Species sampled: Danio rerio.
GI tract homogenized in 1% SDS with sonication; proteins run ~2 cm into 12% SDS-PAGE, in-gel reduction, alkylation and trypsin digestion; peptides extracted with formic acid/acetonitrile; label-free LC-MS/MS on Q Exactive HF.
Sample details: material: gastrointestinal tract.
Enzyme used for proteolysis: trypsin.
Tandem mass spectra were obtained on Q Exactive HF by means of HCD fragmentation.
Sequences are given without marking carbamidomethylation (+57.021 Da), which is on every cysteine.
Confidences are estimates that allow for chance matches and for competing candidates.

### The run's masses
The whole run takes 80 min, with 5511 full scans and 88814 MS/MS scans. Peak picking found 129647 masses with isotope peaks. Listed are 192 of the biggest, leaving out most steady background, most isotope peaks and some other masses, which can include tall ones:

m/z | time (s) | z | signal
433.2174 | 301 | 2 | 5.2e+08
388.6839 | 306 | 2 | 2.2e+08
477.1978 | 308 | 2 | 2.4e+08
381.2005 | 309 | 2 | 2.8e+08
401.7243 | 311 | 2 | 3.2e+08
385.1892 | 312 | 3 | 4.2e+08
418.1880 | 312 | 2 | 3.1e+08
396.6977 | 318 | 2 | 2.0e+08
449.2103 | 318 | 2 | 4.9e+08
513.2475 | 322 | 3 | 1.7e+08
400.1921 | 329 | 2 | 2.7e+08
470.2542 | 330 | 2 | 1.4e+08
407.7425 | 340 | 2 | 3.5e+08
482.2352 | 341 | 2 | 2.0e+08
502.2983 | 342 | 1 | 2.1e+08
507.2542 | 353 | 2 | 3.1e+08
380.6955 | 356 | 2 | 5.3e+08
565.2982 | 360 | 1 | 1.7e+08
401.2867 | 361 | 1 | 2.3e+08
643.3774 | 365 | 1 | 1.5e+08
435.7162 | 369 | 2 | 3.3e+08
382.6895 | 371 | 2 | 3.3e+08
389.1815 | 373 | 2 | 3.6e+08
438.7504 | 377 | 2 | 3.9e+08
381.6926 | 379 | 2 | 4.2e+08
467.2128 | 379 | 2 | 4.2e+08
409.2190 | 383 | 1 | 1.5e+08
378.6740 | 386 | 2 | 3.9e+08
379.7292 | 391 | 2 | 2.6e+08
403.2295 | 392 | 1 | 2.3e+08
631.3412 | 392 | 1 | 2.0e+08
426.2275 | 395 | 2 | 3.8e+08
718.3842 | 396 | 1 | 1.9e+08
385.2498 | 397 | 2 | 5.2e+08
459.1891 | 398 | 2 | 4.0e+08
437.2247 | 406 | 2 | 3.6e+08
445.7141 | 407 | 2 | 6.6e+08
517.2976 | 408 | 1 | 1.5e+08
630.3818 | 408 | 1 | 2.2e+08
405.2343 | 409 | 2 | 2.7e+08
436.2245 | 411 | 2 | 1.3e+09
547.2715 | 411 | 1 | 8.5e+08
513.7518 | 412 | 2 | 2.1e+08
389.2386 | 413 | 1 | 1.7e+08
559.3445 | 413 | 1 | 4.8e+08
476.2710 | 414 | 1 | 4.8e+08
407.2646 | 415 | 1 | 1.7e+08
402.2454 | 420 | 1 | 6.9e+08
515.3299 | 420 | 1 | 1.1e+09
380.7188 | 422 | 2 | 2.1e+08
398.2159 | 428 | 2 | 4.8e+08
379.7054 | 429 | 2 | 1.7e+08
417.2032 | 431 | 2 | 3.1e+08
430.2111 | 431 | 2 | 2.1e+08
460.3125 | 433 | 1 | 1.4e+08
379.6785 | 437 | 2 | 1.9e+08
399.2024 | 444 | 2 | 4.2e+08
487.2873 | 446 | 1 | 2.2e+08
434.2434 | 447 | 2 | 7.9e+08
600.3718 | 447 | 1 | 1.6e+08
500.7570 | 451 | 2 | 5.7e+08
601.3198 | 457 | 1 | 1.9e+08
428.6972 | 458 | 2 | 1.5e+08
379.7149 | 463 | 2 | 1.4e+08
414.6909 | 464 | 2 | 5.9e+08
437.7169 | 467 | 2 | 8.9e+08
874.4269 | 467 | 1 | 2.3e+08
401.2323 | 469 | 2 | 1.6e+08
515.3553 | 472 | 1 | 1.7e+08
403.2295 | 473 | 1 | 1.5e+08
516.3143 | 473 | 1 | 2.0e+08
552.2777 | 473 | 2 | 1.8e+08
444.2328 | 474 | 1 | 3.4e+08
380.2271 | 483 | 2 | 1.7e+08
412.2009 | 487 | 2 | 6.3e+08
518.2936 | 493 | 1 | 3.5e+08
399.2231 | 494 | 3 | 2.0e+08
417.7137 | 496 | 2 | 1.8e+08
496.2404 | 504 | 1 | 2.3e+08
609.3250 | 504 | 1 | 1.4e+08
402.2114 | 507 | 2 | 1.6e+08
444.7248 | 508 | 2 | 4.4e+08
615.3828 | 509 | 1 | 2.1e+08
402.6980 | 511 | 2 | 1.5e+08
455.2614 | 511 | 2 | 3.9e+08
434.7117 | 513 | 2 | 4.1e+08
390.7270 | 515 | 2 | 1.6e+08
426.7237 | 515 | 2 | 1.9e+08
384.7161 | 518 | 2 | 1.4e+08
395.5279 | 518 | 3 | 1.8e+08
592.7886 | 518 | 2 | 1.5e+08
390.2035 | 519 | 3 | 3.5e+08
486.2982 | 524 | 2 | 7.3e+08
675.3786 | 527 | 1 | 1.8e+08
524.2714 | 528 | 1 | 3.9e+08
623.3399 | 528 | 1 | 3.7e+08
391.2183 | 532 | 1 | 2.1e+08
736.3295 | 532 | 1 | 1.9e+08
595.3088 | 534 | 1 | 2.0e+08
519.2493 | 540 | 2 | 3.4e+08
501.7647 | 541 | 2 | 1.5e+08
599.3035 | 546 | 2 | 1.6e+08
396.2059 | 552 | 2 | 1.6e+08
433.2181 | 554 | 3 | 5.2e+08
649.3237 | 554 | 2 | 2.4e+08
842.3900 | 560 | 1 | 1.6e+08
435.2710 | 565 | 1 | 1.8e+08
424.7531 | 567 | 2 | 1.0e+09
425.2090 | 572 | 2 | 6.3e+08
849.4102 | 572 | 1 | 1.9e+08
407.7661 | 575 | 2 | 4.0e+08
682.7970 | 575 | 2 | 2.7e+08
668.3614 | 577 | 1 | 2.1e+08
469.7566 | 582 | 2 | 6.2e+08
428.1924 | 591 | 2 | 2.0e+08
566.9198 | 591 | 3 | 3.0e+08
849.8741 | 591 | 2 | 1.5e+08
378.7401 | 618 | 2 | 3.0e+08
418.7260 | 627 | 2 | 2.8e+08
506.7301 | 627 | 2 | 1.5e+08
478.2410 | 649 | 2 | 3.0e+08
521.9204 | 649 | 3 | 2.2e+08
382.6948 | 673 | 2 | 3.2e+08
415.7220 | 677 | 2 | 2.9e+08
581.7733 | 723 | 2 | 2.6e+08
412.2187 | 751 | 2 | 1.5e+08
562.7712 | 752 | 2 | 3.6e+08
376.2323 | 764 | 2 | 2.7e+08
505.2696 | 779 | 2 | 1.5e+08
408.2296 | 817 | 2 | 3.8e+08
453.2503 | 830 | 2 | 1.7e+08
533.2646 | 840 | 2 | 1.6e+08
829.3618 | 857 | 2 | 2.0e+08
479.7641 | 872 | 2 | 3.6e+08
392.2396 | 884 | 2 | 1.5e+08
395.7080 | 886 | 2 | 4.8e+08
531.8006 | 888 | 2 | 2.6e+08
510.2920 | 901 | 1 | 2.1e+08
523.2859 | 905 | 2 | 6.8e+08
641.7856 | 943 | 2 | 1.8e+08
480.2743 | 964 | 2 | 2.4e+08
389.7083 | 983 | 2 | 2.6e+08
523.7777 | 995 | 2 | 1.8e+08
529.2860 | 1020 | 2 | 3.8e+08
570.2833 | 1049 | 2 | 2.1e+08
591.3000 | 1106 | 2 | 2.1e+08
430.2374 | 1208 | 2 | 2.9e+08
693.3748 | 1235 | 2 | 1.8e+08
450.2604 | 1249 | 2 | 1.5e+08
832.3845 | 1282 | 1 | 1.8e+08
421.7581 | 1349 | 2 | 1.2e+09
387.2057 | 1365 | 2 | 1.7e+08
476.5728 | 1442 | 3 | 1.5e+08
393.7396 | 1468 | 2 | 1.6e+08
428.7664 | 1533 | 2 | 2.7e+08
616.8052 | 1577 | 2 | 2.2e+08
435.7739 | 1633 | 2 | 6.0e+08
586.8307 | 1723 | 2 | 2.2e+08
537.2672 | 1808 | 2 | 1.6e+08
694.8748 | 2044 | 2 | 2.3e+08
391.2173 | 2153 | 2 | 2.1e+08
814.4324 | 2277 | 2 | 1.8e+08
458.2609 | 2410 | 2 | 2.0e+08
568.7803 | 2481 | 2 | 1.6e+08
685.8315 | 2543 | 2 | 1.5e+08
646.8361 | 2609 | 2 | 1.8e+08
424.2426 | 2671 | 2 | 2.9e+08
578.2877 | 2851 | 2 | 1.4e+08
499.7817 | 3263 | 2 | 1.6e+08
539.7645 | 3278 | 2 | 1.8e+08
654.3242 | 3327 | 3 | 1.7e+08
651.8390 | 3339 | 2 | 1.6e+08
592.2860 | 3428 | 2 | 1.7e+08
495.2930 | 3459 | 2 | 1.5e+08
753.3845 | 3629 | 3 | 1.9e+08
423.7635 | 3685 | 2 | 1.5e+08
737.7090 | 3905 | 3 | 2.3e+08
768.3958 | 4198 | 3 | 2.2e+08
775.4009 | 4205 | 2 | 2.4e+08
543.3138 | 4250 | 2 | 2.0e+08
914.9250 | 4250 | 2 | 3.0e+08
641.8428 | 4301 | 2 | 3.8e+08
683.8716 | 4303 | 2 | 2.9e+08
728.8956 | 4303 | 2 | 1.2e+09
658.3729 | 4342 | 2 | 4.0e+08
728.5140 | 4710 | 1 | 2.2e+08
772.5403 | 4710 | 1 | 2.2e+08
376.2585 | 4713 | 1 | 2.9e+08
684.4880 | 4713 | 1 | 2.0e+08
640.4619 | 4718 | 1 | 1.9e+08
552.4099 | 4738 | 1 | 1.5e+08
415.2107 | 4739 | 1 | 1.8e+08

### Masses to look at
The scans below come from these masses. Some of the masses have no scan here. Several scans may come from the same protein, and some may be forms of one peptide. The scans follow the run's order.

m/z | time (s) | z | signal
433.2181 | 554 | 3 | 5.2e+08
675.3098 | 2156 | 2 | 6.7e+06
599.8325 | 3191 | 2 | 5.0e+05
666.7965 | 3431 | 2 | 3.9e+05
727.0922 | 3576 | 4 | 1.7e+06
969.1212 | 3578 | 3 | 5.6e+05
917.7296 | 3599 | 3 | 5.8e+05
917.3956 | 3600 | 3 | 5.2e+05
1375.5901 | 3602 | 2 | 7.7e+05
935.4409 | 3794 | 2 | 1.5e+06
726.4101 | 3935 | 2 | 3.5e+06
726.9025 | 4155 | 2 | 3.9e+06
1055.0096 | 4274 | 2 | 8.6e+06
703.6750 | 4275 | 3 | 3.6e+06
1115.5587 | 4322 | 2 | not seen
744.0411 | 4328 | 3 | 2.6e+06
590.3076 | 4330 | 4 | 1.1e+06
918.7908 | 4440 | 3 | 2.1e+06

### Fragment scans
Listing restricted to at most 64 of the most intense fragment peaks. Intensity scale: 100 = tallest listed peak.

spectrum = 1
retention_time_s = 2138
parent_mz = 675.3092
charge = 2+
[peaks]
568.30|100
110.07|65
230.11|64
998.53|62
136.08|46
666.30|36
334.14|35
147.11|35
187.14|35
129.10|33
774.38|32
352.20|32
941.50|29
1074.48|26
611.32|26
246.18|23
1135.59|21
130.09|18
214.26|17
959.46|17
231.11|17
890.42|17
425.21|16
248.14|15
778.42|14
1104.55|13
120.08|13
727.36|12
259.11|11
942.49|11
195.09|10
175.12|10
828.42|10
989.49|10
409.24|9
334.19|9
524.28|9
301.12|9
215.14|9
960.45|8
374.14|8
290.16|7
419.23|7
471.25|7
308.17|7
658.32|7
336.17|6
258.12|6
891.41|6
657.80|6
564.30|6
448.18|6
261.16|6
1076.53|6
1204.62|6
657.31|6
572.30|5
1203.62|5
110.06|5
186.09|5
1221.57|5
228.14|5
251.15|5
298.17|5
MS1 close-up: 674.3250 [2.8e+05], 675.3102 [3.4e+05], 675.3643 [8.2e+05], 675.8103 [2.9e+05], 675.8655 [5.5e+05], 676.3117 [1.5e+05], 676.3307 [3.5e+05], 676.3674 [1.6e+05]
Interpreted peaks: y1 175.12, y3 425.21, y4 524.28, y5 611.32, y6 774.38, y8 959.46, y9 1074.48, y10 1221.57, b4 448.18, b2-H2O 258.12, b2-NH3 259.11, b3-NH3 374.14, a2 248.14, p-H2O²⁺ 666.30, int DGQ 301.12, immonium F 120.08, immonium Y 136.08
Peptide: QFDGQYSVSYR
Confidence in the match: 99%
From: C-type mannose receptor 2 isoform X1 (LOC100537272, A0AC58IBQ2)

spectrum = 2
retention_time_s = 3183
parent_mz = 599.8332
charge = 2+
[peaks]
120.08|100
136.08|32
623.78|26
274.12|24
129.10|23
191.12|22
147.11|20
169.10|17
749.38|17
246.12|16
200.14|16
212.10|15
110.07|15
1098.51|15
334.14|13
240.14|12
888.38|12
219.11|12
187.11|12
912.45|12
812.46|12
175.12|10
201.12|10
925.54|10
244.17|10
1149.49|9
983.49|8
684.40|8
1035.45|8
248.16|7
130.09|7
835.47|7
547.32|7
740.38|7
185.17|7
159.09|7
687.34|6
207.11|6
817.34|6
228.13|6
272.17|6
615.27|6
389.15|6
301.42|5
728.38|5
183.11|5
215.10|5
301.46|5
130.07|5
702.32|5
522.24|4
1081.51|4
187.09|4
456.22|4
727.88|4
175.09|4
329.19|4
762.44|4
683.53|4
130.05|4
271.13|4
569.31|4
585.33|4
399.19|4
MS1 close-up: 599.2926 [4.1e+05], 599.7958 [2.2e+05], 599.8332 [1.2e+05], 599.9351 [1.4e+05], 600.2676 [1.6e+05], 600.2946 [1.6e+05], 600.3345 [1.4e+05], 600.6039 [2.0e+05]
Interpreted peaks: y1 147.11, y2 244.17, y6 585.33, y7 684.40, y8 812.46, y9 925.54, b2 274.12, b6 728.38, y1-H2O 129.10, y1-NH3 130.09, a2 246.12, immonium W 159.09
Peptide: SWIQVNVGAPK
Confidence in the match: 99%
From: C-type mannose receptor 2 isoform X1 (LOC100537272, A0AC58IBQ2)

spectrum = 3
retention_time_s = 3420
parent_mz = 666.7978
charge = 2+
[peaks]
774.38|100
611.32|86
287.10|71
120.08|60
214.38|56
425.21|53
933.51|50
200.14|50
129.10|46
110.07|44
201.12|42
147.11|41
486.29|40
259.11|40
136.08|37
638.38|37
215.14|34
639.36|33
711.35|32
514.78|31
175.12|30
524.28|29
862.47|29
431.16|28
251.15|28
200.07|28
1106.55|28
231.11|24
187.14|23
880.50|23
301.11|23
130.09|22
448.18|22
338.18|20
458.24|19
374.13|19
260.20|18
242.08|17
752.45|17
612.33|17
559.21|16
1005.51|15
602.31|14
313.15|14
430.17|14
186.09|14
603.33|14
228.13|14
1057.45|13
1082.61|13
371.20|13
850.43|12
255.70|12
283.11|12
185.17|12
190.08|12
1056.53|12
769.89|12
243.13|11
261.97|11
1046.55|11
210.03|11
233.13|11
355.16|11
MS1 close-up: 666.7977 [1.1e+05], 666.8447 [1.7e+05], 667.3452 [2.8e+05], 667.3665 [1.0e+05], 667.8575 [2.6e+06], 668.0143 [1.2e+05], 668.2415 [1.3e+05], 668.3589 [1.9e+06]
Relative to scan 1, this peptide measures about 17.02 Da lighter. The peaks in common include scan 1's y1, y3, y4, y5 and y6. Shifted by that mass: that scan's b4 to 431.16.
Interpreted peaks: y1 175.12, y2 338.18, y3 425.21, y4 524.28, y5 611.32, y6 774.38, b2 259.11, b3 374.13, b4 431.16, b5 559.21, y9-NH3 1057.45, b2-NH3 242.08, a2 231.11, int DGQ 301.11, int FDGQ 448.18, immonium F 120.08, immonium Y 136.08
Peptide: (pyro)-QFDGQYSVSYR
Confidence in the match: 99%
From: C-type mannose receptor 2 isoform X1 (LOC100537272, A0AC58IBQ2)

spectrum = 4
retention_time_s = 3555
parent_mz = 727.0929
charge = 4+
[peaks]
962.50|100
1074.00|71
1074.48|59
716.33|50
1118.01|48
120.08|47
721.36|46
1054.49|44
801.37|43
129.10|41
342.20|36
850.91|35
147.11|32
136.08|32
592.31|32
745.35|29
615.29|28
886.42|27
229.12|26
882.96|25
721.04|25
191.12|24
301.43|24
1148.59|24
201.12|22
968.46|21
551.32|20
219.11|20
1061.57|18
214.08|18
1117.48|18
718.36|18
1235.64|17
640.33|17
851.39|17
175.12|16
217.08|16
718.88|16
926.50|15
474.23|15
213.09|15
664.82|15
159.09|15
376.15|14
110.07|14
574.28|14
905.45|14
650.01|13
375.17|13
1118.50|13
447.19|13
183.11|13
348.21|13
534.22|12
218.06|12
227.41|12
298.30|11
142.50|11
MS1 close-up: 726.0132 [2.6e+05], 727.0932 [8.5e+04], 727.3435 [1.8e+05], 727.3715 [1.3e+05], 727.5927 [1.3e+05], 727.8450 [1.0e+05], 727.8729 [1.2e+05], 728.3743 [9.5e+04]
Interpreted peaks: y1 175.12, y5 615.29, y9 1054.49, y14²⁺ 801.37, y15²⁺ 850.91, y16²⁺ 886.42, y19²⁺ 1074.00, y19³⁺ 716.33, y20³⁺ 745.35, b2 229.12, b3 342.20, a2 201.12, int PDY 376.15, int PDYA 447.19, immonium H 110.07, immonium Y 136.08
Peptide: LDILGCSPDYAVTCSAKPNLDHSTDR
Confidence in the match: 90%
From: C-type mannose receptor 2 isoform X1 (LOC100537272, A0AC58IBQ2)

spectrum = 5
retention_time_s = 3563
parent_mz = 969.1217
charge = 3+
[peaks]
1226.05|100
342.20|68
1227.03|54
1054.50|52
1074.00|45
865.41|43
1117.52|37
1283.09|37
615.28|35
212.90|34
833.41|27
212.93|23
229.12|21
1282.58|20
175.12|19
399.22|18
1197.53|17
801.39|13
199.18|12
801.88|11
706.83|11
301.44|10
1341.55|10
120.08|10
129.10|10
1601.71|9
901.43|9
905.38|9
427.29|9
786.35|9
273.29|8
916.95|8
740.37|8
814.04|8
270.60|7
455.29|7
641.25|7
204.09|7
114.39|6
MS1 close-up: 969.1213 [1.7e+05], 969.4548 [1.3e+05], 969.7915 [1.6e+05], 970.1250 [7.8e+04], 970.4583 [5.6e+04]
The same neutral mass as scan 4, at another charge and at about the same time. Recurring here: scan 4's b2, b3, y1, y5, y9 and y19²⁺.
Interpreted peaks: y1 175.12, y5 615.28, y9 1054.50, y19²⁺ 1074.00, y20²⁺ 1117.52, y21²⁺ 1197.53, y22²⁺ 1226.05, y23²⁺ 1282.58, b2 229.12, b3 342.20, b4 455.29, a4 427.29, int DILG 399.22, y23²⁺ isotope 1283.09
Peptide: LDILGCSPDYAVTCSAKPNLDHSTDR
Confidence in the match: 90%
From: C-type mannose receptor 2 isoform X1 (LOC100537272, A0AC58IBQ2)

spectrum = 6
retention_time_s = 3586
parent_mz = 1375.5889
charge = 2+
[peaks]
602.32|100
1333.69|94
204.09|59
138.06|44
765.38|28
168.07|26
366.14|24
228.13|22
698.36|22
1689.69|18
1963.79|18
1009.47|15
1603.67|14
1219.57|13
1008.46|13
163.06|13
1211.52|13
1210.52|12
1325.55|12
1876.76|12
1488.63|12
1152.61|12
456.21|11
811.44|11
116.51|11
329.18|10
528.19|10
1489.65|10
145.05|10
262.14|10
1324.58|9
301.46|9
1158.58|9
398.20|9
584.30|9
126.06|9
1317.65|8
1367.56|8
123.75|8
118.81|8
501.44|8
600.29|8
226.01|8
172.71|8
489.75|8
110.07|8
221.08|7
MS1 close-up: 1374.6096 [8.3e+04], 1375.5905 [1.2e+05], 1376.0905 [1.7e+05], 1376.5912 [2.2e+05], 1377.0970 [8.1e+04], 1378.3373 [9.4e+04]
Interpreted peaks: y2 262.14, y6 602.32, y7 765.38, y10 1008.46, y12 1210.52, y13 1324.58, y16 1689.69, y23²⁺ 1211.52, b2 228.13, b3 329.18, y6-H2O 584.30, b4-H2O 398.20, int PGSVD 456.21, y10 isotope 1009.47
Peptide: VQTSSDGLSWSDYNSDGGEYPGSVDK
Confidence in the match: 90%
From: C-type mannose receptor 2 isoform X1 (LOC100537272, A0AC58IBQ2)

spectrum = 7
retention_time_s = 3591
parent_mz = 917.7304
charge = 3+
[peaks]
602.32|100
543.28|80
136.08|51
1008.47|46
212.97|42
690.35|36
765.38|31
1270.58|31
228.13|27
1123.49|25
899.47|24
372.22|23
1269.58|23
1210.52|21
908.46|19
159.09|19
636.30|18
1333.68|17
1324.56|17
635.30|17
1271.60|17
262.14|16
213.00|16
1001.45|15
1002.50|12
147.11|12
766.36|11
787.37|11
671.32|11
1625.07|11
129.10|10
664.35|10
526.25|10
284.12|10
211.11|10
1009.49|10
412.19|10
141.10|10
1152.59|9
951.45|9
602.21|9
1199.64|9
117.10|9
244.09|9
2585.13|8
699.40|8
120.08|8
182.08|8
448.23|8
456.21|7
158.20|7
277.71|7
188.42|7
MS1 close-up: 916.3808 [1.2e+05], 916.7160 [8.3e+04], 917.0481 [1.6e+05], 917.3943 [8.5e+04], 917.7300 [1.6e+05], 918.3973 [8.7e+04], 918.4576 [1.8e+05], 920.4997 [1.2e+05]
Interpreted peaks: y1 147.11, y2 262.14, y4 448.23, y6 602.32, y7 765.38, y9 951.45, y10 1008.47, y11 1123.49, y12 1210.52, y13 1324.56, b2 228.13, y1-H2O 129.10, b2-NH3 211.11, int GGE 244.09, immonium Y 136.08, immonium W 159.09
Peptide: VQTSSDGLSWSDYNSDGGEYPGSVDK selected as M+1
Confidence in the match: 90%
From: C-type mannose receptor 2 isoform X1 (LOC100537272, A0AC58IBQ2)

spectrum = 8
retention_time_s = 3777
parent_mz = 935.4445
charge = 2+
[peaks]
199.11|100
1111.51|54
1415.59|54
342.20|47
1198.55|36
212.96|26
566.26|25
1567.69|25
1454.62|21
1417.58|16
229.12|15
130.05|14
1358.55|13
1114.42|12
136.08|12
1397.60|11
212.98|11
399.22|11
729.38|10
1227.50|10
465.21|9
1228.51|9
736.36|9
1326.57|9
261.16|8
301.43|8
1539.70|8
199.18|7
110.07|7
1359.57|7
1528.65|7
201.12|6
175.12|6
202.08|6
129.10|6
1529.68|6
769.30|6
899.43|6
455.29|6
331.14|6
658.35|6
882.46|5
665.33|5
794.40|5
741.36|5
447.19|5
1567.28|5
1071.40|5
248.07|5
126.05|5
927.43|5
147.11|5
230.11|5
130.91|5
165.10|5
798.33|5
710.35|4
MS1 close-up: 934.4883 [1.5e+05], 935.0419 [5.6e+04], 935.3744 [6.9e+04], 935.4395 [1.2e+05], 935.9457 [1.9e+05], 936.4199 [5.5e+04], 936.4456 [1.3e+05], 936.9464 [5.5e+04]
Against scan 5, this peptide measures about 1035.47 Da lighter. Recurring here: scan 5's b2, b3 and b4.
Interpreted peaks: y1 147.11, y4 465.21, y5 566.26, y6 665.33, y7 736.36, y8 899.43, y10 1111.51, y11 1198.55, y13 1415.59, b2 229.12, b3 342.20, b4 455.29, y1-H2O 129.10, y13-H2O 1397.60, b7-H2O 741.36, a2 201.12, int CS 248.07, int LGC 331.14, int DILG 399.22, int PDYA 447.19, immonium Y 136.08
Peptide: LDILGCSPDYAVTCSAK
Confidence in the match: 99%
From: C-type mannose receptor 2 isoform X1 (LOC100537272, A0AC58IBQ2)

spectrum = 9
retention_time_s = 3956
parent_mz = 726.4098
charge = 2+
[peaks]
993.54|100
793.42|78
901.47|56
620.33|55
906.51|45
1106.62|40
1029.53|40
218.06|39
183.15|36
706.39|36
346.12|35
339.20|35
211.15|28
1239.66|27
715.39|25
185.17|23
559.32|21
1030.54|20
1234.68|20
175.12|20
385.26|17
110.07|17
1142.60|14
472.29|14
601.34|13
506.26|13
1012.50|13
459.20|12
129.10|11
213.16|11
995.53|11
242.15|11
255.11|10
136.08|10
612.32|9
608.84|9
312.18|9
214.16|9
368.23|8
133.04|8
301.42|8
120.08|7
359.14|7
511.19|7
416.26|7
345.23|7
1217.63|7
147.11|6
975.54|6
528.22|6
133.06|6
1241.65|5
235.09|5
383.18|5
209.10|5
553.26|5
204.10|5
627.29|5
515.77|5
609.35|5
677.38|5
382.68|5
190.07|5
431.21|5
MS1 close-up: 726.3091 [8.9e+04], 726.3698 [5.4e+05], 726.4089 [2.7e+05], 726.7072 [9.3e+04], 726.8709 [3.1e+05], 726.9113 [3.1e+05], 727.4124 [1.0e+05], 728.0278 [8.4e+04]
Interpreted peaks: y1 175.12, y3 345.23, y4 416.26, y6 601.34, y7 715.39, y8 901.47, y9 1029.53, y10 1142.60, y11 1239.66, y11²⁺ 620.33, b2 213.16, y9-NH3 1012.50, a2 185.17, int AGL 242.15, int PLQ 339.20
Peptide: VLPLQWNGQAGLR
Confidence in the match: 99%
From: C-type mannose receptor 2 isoform X1 (LOC100537272, A0AC58IBQ2)

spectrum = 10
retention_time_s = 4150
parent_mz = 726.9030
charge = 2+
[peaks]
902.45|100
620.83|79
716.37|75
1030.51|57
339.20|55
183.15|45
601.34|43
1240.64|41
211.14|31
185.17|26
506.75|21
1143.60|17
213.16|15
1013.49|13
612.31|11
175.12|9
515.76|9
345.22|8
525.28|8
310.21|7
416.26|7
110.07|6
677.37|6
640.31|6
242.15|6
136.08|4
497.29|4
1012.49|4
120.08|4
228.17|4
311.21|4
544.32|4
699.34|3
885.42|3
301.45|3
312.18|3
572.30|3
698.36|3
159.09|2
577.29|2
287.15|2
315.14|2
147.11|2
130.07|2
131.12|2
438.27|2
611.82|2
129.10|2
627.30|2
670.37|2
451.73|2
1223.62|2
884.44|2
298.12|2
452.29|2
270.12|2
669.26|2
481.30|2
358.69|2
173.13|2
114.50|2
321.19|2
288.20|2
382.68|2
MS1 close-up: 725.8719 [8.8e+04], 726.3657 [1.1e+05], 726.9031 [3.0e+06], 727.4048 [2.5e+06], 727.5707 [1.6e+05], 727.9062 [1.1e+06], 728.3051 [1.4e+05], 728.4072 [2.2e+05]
Relative to scan 9, this peptide measures about 0.99 Da heavier. Recurring here: scan 9's b2, y1, y3, y4 and y6. Shifted by that mass: scan 9's y7 to 716.37, y8 to 902.45, y9 to 1030.51, y10 to 1143.60, y11 to 1240.64.
Interpreted peaks: y1 175.12, y2 288.20, y3 345.22, y4 416.26, y5 544.32, y6 601.34, y7 716.37, y7²⁺ 358.69, y8 902.45, y8²⁺ 451.73, y9 1030.51, y9²⁺ 515.76, y10 1143.60, y10²⁺ 572.30, y11 1240.64, y11²⁺ 620.83, y12²⁺ 677.37, b2 213.16, b3 310.21, y7-NH3 699.34, y8-NH3 885.42, y9-NH3 1013.49, y11-NH3 1223.62, y11-NH3²⁺ 612.31, a2 185.17, int LP-CO 183.15, int LP 211.14, int LQ 242.15, int QW-CO 287.15, int QW 315.14, int PLQ 339.20, int LPLQ 452.29, int PLQW 525.28, int PLQWN(deam) 640.31, immonium W 159.09
Peptide: VLPLQWN(deam)GQAGLR
Confidence in the match: 99%
From: C-type mannose receptor 2 isoform X1 (LOC100537272, A0AC58IBQ2)

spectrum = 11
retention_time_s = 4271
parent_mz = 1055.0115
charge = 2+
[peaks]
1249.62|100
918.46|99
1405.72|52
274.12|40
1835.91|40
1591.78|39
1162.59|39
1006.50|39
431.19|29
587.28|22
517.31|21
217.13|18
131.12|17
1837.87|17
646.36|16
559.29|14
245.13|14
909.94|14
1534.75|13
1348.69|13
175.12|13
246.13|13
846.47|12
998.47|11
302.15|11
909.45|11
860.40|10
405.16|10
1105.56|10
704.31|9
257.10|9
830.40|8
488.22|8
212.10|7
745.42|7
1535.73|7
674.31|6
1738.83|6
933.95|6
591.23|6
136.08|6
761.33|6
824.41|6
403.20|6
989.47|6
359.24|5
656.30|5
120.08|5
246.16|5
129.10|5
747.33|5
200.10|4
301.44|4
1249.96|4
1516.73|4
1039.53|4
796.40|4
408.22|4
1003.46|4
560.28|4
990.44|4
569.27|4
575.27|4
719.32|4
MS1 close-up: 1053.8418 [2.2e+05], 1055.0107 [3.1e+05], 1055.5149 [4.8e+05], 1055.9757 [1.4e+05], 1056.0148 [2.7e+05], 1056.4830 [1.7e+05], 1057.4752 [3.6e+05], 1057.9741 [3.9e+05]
Interpreted peaks: y1 175.12, y2 246.16, y3 359.24, y5 517.31, y6 646.36, y7 745.42, y8 846.47, y9 1006.50, y10 1105.56, y11 1162.59, y12 1249.62, y13 1348.69, y14 1405.72, y15 1534.75, y16 1591.78, y16²⁺ 796.40, y17 1738.83, y18 1835.91, y18²⁺ 918.46, y19²⁺ 998.47, b2 274.12, b5 575.27, b6 704.31, b7 761.33, b8 860.40, y9-NH3 989.47, y15-H2O 1516.73, y18-H2O²⁺ 909.45, y18-NH3²⁺ 909.94, a2 246.13, int PF-CO 217.13, int PF 245.13, int PFG 302.15, int CPF 405.16, int PFGE 431.19, int PFGEG 488.22, int PFGEGV 587.28, immonium F 120.08
Peptide: ICPFGEGVSGVCTVEGTLAR
Confidence in the match: 99%
From: C-type mannose receptor 2 isoform X1 (LOC100537272, A0AC58IBQ2)

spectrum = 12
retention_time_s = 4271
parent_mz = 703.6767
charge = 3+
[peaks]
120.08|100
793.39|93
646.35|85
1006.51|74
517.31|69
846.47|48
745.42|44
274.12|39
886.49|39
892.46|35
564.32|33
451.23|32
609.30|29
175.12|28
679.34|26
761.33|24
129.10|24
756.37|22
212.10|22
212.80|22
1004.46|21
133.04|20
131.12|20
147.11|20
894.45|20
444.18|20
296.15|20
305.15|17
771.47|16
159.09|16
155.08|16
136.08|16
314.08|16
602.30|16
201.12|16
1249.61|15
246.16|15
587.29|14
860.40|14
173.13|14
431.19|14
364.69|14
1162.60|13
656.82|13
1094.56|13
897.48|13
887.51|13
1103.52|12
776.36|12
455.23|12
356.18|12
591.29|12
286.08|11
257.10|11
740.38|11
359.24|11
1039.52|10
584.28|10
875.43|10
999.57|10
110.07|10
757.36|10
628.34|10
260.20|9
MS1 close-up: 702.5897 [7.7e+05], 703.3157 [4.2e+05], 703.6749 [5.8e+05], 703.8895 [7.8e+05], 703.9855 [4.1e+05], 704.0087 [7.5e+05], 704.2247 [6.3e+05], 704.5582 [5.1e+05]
Same neutral mass as scan 11, in a different charge state and at about the same time. Shared peaks include that scan's y3, y5, y6, y7, y8, y9, y11 and y12.
Interpreted peaks: y1 175.12, y2 246.16, y3 359.24, y5 517.31, y6 646.35, y7 745.42, y8 846.47, y9 1006.51, y11 1162.60, y12 1249.61, b2 274.12, b7 761.33, b8 860.40, b10 1004.46, b11 1103.52, y6-H2O 628.34, int TV-CO 173.13, int TV 201.12, int PFGE 431.19, int PFGEGV 587.29, immonium F 120.08, immonium C(cam) 133.04
Peptide: ICPFGEGVSGVCTVEGTLAR
Confidence in the match: 99%
From: C-type mannose receptor 2 isoform X1 (LOC100537272, A0AC58IBQ2)

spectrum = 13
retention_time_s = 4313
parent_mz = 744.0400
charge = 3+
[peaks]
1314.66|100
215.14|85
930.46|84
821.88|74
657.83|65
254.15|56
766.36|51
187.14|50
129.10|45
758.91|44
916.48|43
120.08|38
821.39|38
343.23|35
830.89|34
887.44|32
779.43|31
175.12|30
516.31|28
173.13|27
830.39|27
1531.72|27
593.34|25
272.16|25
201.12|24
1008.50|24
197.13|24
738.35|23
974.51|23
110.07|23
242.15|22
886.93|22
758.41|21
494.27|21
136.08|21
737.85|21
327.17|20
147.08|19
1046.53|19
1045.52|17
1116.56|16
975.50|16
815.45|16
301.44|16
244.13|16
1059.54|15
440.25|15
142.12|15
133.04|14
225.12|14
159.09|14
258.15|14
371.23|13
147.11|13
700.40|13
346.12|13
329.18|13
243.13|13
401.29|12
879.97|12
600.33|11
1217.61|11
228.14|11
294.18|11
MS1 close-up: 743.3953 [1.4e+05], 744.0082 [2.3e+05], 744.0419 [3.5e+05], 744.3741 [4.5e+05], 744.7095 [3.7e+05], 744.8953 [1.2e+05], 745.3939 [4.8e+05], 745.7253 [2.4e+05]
Interpreted peaks: y1 175.12, y4 494.27, y5 593.34, y6 779.43, y7 916.48, y8 1045.52, y9 1116.56, y10 1217.61, y11²⁺ 657.83, y12²⁺ 737.85, y13 1531.72, y13²⁺ 766.36, y14²⁺ 830.39, y15²⁺ 886.93, y18²⁺ 1008.50, b2 215.14, b3 272.16, b4 371.23, y14-H2O²⁺ 821.39, y14-NH3²⁺ 821.88, b2-H2O 197.13, b3-H2O 254.15, b5-H2O 440.25, a2 187.14, a4 343.23, int SI-CO 173.13, int SI 201.12, int IQ 242.15, int GVS 244.13, int TGV 258.15, int SIQ 329.18, int QGC 346.12, immonium H 110.07, immonium F 120.08, immonium C(cam) 133.04, immonium W 159.09, y12²⁺ isotope 738.35, y14²⁺ isotope 830.89, y15²⁺ isotope 887.44, y8 isotope 1046.53
Peptide: ITGVSIQGCPTAEHWVTAFR
Confidence in the match: 99%
From: C-type mannose receptor 2 isoform X1 (LOC100537272, A0AC58IBQ2)

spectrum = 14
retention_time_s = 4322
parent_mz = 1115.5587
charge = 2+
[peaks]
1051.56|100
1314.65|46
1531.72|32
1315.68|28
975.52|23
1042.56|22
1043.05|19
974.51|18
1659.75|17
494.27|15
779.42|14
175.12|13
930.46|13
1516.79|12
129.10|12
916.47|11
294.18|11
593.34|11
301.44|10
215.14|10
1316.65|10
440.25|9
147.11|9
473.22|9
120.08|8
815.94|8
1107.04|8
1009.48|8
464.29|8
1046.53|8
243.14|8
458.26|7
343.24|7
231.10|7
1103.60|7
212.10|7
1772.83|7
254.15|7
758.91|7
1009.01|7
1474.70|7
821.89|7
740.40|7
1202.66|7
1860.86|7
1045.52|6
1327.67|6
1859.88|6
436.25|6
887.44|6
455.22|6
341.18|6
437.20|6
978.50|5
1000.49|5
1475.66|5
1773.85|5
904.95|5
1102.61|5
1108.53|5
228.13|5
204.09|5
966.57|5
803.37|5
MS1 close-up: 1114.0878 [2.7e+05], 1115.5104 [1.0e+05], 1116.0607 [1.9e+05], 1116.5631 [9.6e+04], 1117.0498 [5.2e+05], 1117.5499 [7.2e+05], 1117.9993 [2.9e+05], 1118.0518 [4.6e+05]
The same neutral mass as scan 13, at another charge and at about the same time. Recurring here: scan 13's b2, y1, y4, y5, y6, y7, y8 and y13.
Interpreted peaks: y1 175.12, y4 494.27, y5 593.34, y6 779.42, y7 916.47, y8 1045.52, y12 1474.70, y13 1531.72, y14 1659.75, y15 1772.83, y16 1859.88, y16²⁺ 930.46, b2 215.14, b5 458.26, b13 1314.65, y14-NH3²⁺ 821.89, b3-H2O 254.15, b5-H2O 440.25, p-NH3²⁺ 1107.04, immonium F 120.08
Peptide: ITGVSIQGCPTAEHWVTAFR
Confidence in the match: 99%
From: C-type mannose receptor 2 isoform X1 (LOC100537272, A0AC58IBQ2)

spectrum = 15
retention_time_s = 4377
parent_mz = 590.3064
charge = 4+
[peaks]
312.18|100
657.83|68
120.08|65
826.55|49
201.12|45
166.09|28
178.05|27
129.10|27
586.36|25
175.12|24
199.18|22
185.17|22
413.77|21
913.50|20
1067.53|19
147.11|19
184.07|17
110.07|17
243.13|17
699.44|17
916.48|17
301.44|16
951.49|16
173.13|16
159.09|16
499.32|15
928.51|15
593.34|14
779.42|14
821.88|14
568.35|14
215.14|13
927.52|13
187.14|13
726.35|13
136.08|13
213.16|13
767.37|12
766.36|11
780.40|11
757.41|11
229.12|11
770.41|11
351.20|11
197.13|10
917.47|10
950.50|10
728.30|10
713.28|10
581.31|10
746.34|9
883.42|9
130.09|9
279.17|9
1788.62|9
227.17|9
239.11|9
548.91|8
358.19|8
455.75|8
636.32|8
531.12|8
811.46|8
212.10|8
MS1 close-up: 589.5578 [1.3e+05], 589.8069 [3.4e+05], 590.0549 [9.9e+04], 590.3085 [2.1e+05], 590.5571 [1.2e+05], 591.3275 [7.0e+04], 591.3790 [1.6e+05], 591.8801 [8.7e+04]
Compared with scan 14, this peptide measures about 128.09 Da heavier. Recurring here: scan 14's y1, y5, y6 and y7. Moved by the same mass: that scan's b5 to 586.36 (b6 here).
Interpreted peaks: y1 175.12, y5 593.34, y6 779.42, y7 916.48, y11²⁺ 657.83, y13²⁺ 766.36, b5 499.32, b6 586.36, b7 699.44, y14-NH3²⁺ 821.88, b6-H2O 568.35, immonium H 110.07, immonium F 120.08, immonium W 159.09
Peptide: KITGVSIQGCPTAEHWVTAFR
Confidence in the match: 90%
From: C-type mannose receptor 2 isoform X1 (LOC100537272, A0AC58IBQ2)

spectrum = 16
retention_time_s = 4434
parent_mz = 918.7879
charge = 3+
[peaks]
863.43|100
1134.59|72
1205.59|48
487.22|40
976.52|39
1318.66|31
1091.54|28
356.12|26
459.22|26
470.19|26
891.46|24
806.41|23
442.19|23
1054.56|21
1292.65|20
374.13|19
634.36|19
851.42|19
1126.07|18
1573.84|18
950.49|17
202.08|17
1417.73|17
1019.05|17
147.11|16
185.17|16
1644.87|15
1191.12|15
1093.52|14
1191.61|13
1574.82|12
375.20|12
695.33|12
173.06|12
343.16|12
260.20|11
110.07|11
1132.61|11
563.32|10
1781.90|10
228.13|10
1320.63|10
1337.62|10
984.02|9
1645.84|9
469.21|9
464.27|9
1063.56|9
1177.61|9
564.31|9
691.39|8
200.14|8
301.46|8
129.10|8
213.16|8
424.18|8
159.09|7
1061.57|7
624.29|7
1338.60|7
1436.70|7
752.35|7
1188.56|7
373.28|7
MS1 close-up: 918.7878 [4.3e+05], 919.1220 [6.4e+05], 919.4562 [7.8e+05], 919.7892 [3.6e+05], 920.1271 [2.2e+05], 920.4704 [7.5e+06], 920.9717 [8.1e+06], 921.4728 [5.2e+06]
Interpreted peaks: y1 147.11, y2 260.20, y3 373.28, y5 634.36, y6²⁺ 375.20, y7 806.41, y8 863.43, y9 976.52, y10 1091.54, y11 1205.59, y12 1318.66, y13 1417.73, y15 1573.84, y16 1644.87, y17 1781.90, y17²⁺ 891.46, y20²⁺ 1019.05, y21²⁺ 1054.56, y22²⁺ 1134.59, y23²⁺ 1191.12, b2 173.06, b4 374.13, b5 487.22, b14 1337.62, b15 1436.70, y1-H2O 129.10, y11-NH3 1188.56, y22-NH3²⁺ 1126.07, b4-H2O 356.12, b5-H2O 469.21, b5-NH3 470.19, b17-H2O 1645.84, a5 459.22, int VL-CO 185.17, int NI-CO 200.14, int SN 202.08, int VL 213.16, int NI 228.13, int LND 343.16, immonium H 110.07
Peptide: GDSNICAAAIHAGVVLNDIGGDCTLLK
Confidence in the match: 99%
From: C-type mannose receptor 2 isoform X1 (LOC100537272, A0AC58IBQ2)

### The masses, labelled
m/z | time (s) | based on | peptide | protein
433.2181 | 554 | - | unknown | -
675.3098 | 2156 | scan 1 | QFDGQYSVSYR | C-type mannose receptor 2 isoform X1 (A0AC58IBQ2)
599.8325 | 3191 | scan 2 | SWIQVNVGAPK | C-type mannose receptor 2 isoform X1 (A0AC58IBQ2)
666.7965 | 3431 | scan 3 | (pyro)-QFDGQYSVSYR | C-type mannose receptor 2 isoform X1 (A0AC58IBQ2)
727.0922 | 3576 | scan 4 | LDILGCSPDYAVTCSAKPNLDHSTDR | C-type mannose receptor 2 isoform X1 (A0AC58IBQ2)
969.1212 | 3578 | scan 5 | LDILGCSPDYAVTCSAKPNLDHSTDR | C-type mannose receptor 2 isoform X1 (A0AC58IBQ2)
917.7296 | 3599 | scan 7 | VQTSSDGLSWSDYNSDGGEYPGSVDK selected as M+1 | C-type mannose receptor 2 isoform X1 (A0AC58IBQ2)
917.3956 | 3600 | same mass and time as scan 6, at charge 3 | VQTSSDGLSWSDYNSDGGEYPGSVDK | C-type mannose receptor 2 isoform X1 (A0AC58IBQ2)
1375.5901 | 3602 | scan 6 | VQTSSDGLSWSDYNSDGGEYPGSVDK | C-type mannose receptor 2 isoform X1 (A0AC58IBQ2)
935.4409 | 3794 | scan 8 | LDILGCSPDYAVTCSAK | C-type mannose receptor 2 isoform X1 (A0AC58IBQ2)
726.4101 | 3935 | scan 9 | VLPLQWNGQAGLR | C-type mannose receptor 2 isoform X1 (A0AC58IBQ2)
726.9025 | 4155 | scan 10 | VLPLQWN(deam)GQAGLR | C-type mannose receptor 2 isoform X1 (A0AC58IBQ2)
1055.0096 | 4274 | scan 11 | ICPFGEGVSGVCTVEGTLAR | C-type mannose receptor 2 isoform X1 (A0AC58IBQ2)
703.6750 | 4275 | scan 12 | ICPFGEGVSGVCTVEGTLAR | C-type mannose receptor 2 isoform X1 (A0AC58IBQ2)
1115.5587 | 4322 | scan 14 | ITGVSIQGCPTAEHWVTAFR | C-type mannose receptor 2 isoform X1 (A0AC58IBQ2)
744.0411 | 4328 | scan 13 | ITGVSIQGCPTAEHWVTAFR | C-type mannose receptor 2 isoform X1 (A0AC58IBQ2)
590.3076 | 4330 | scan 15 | KITGVSIQGCPTAEHWVTAFR | C-type mannose receptor 2 isoform X1 (A0AC58IBQ2)
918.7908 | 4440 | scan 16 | GDSNICAAAIHAGVVLNDIGGDCTLLK | C-type mannose receptor 2 isoform X1 (A0AC58IBQ2)

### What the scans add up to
- Scans 1, 2, 3, 4, 5, 6, 7, 8, 9, 10, 11, 12, 13, 14, 15 and 16: 10 peptides of C-type mannose receptor 2 isoform X1 (LOC100537272, A0AC58IBQ2). These scans cover residues 779-798, 884-941, 960-998, 1022-1048 and 1067-1077 of its 2176 residues.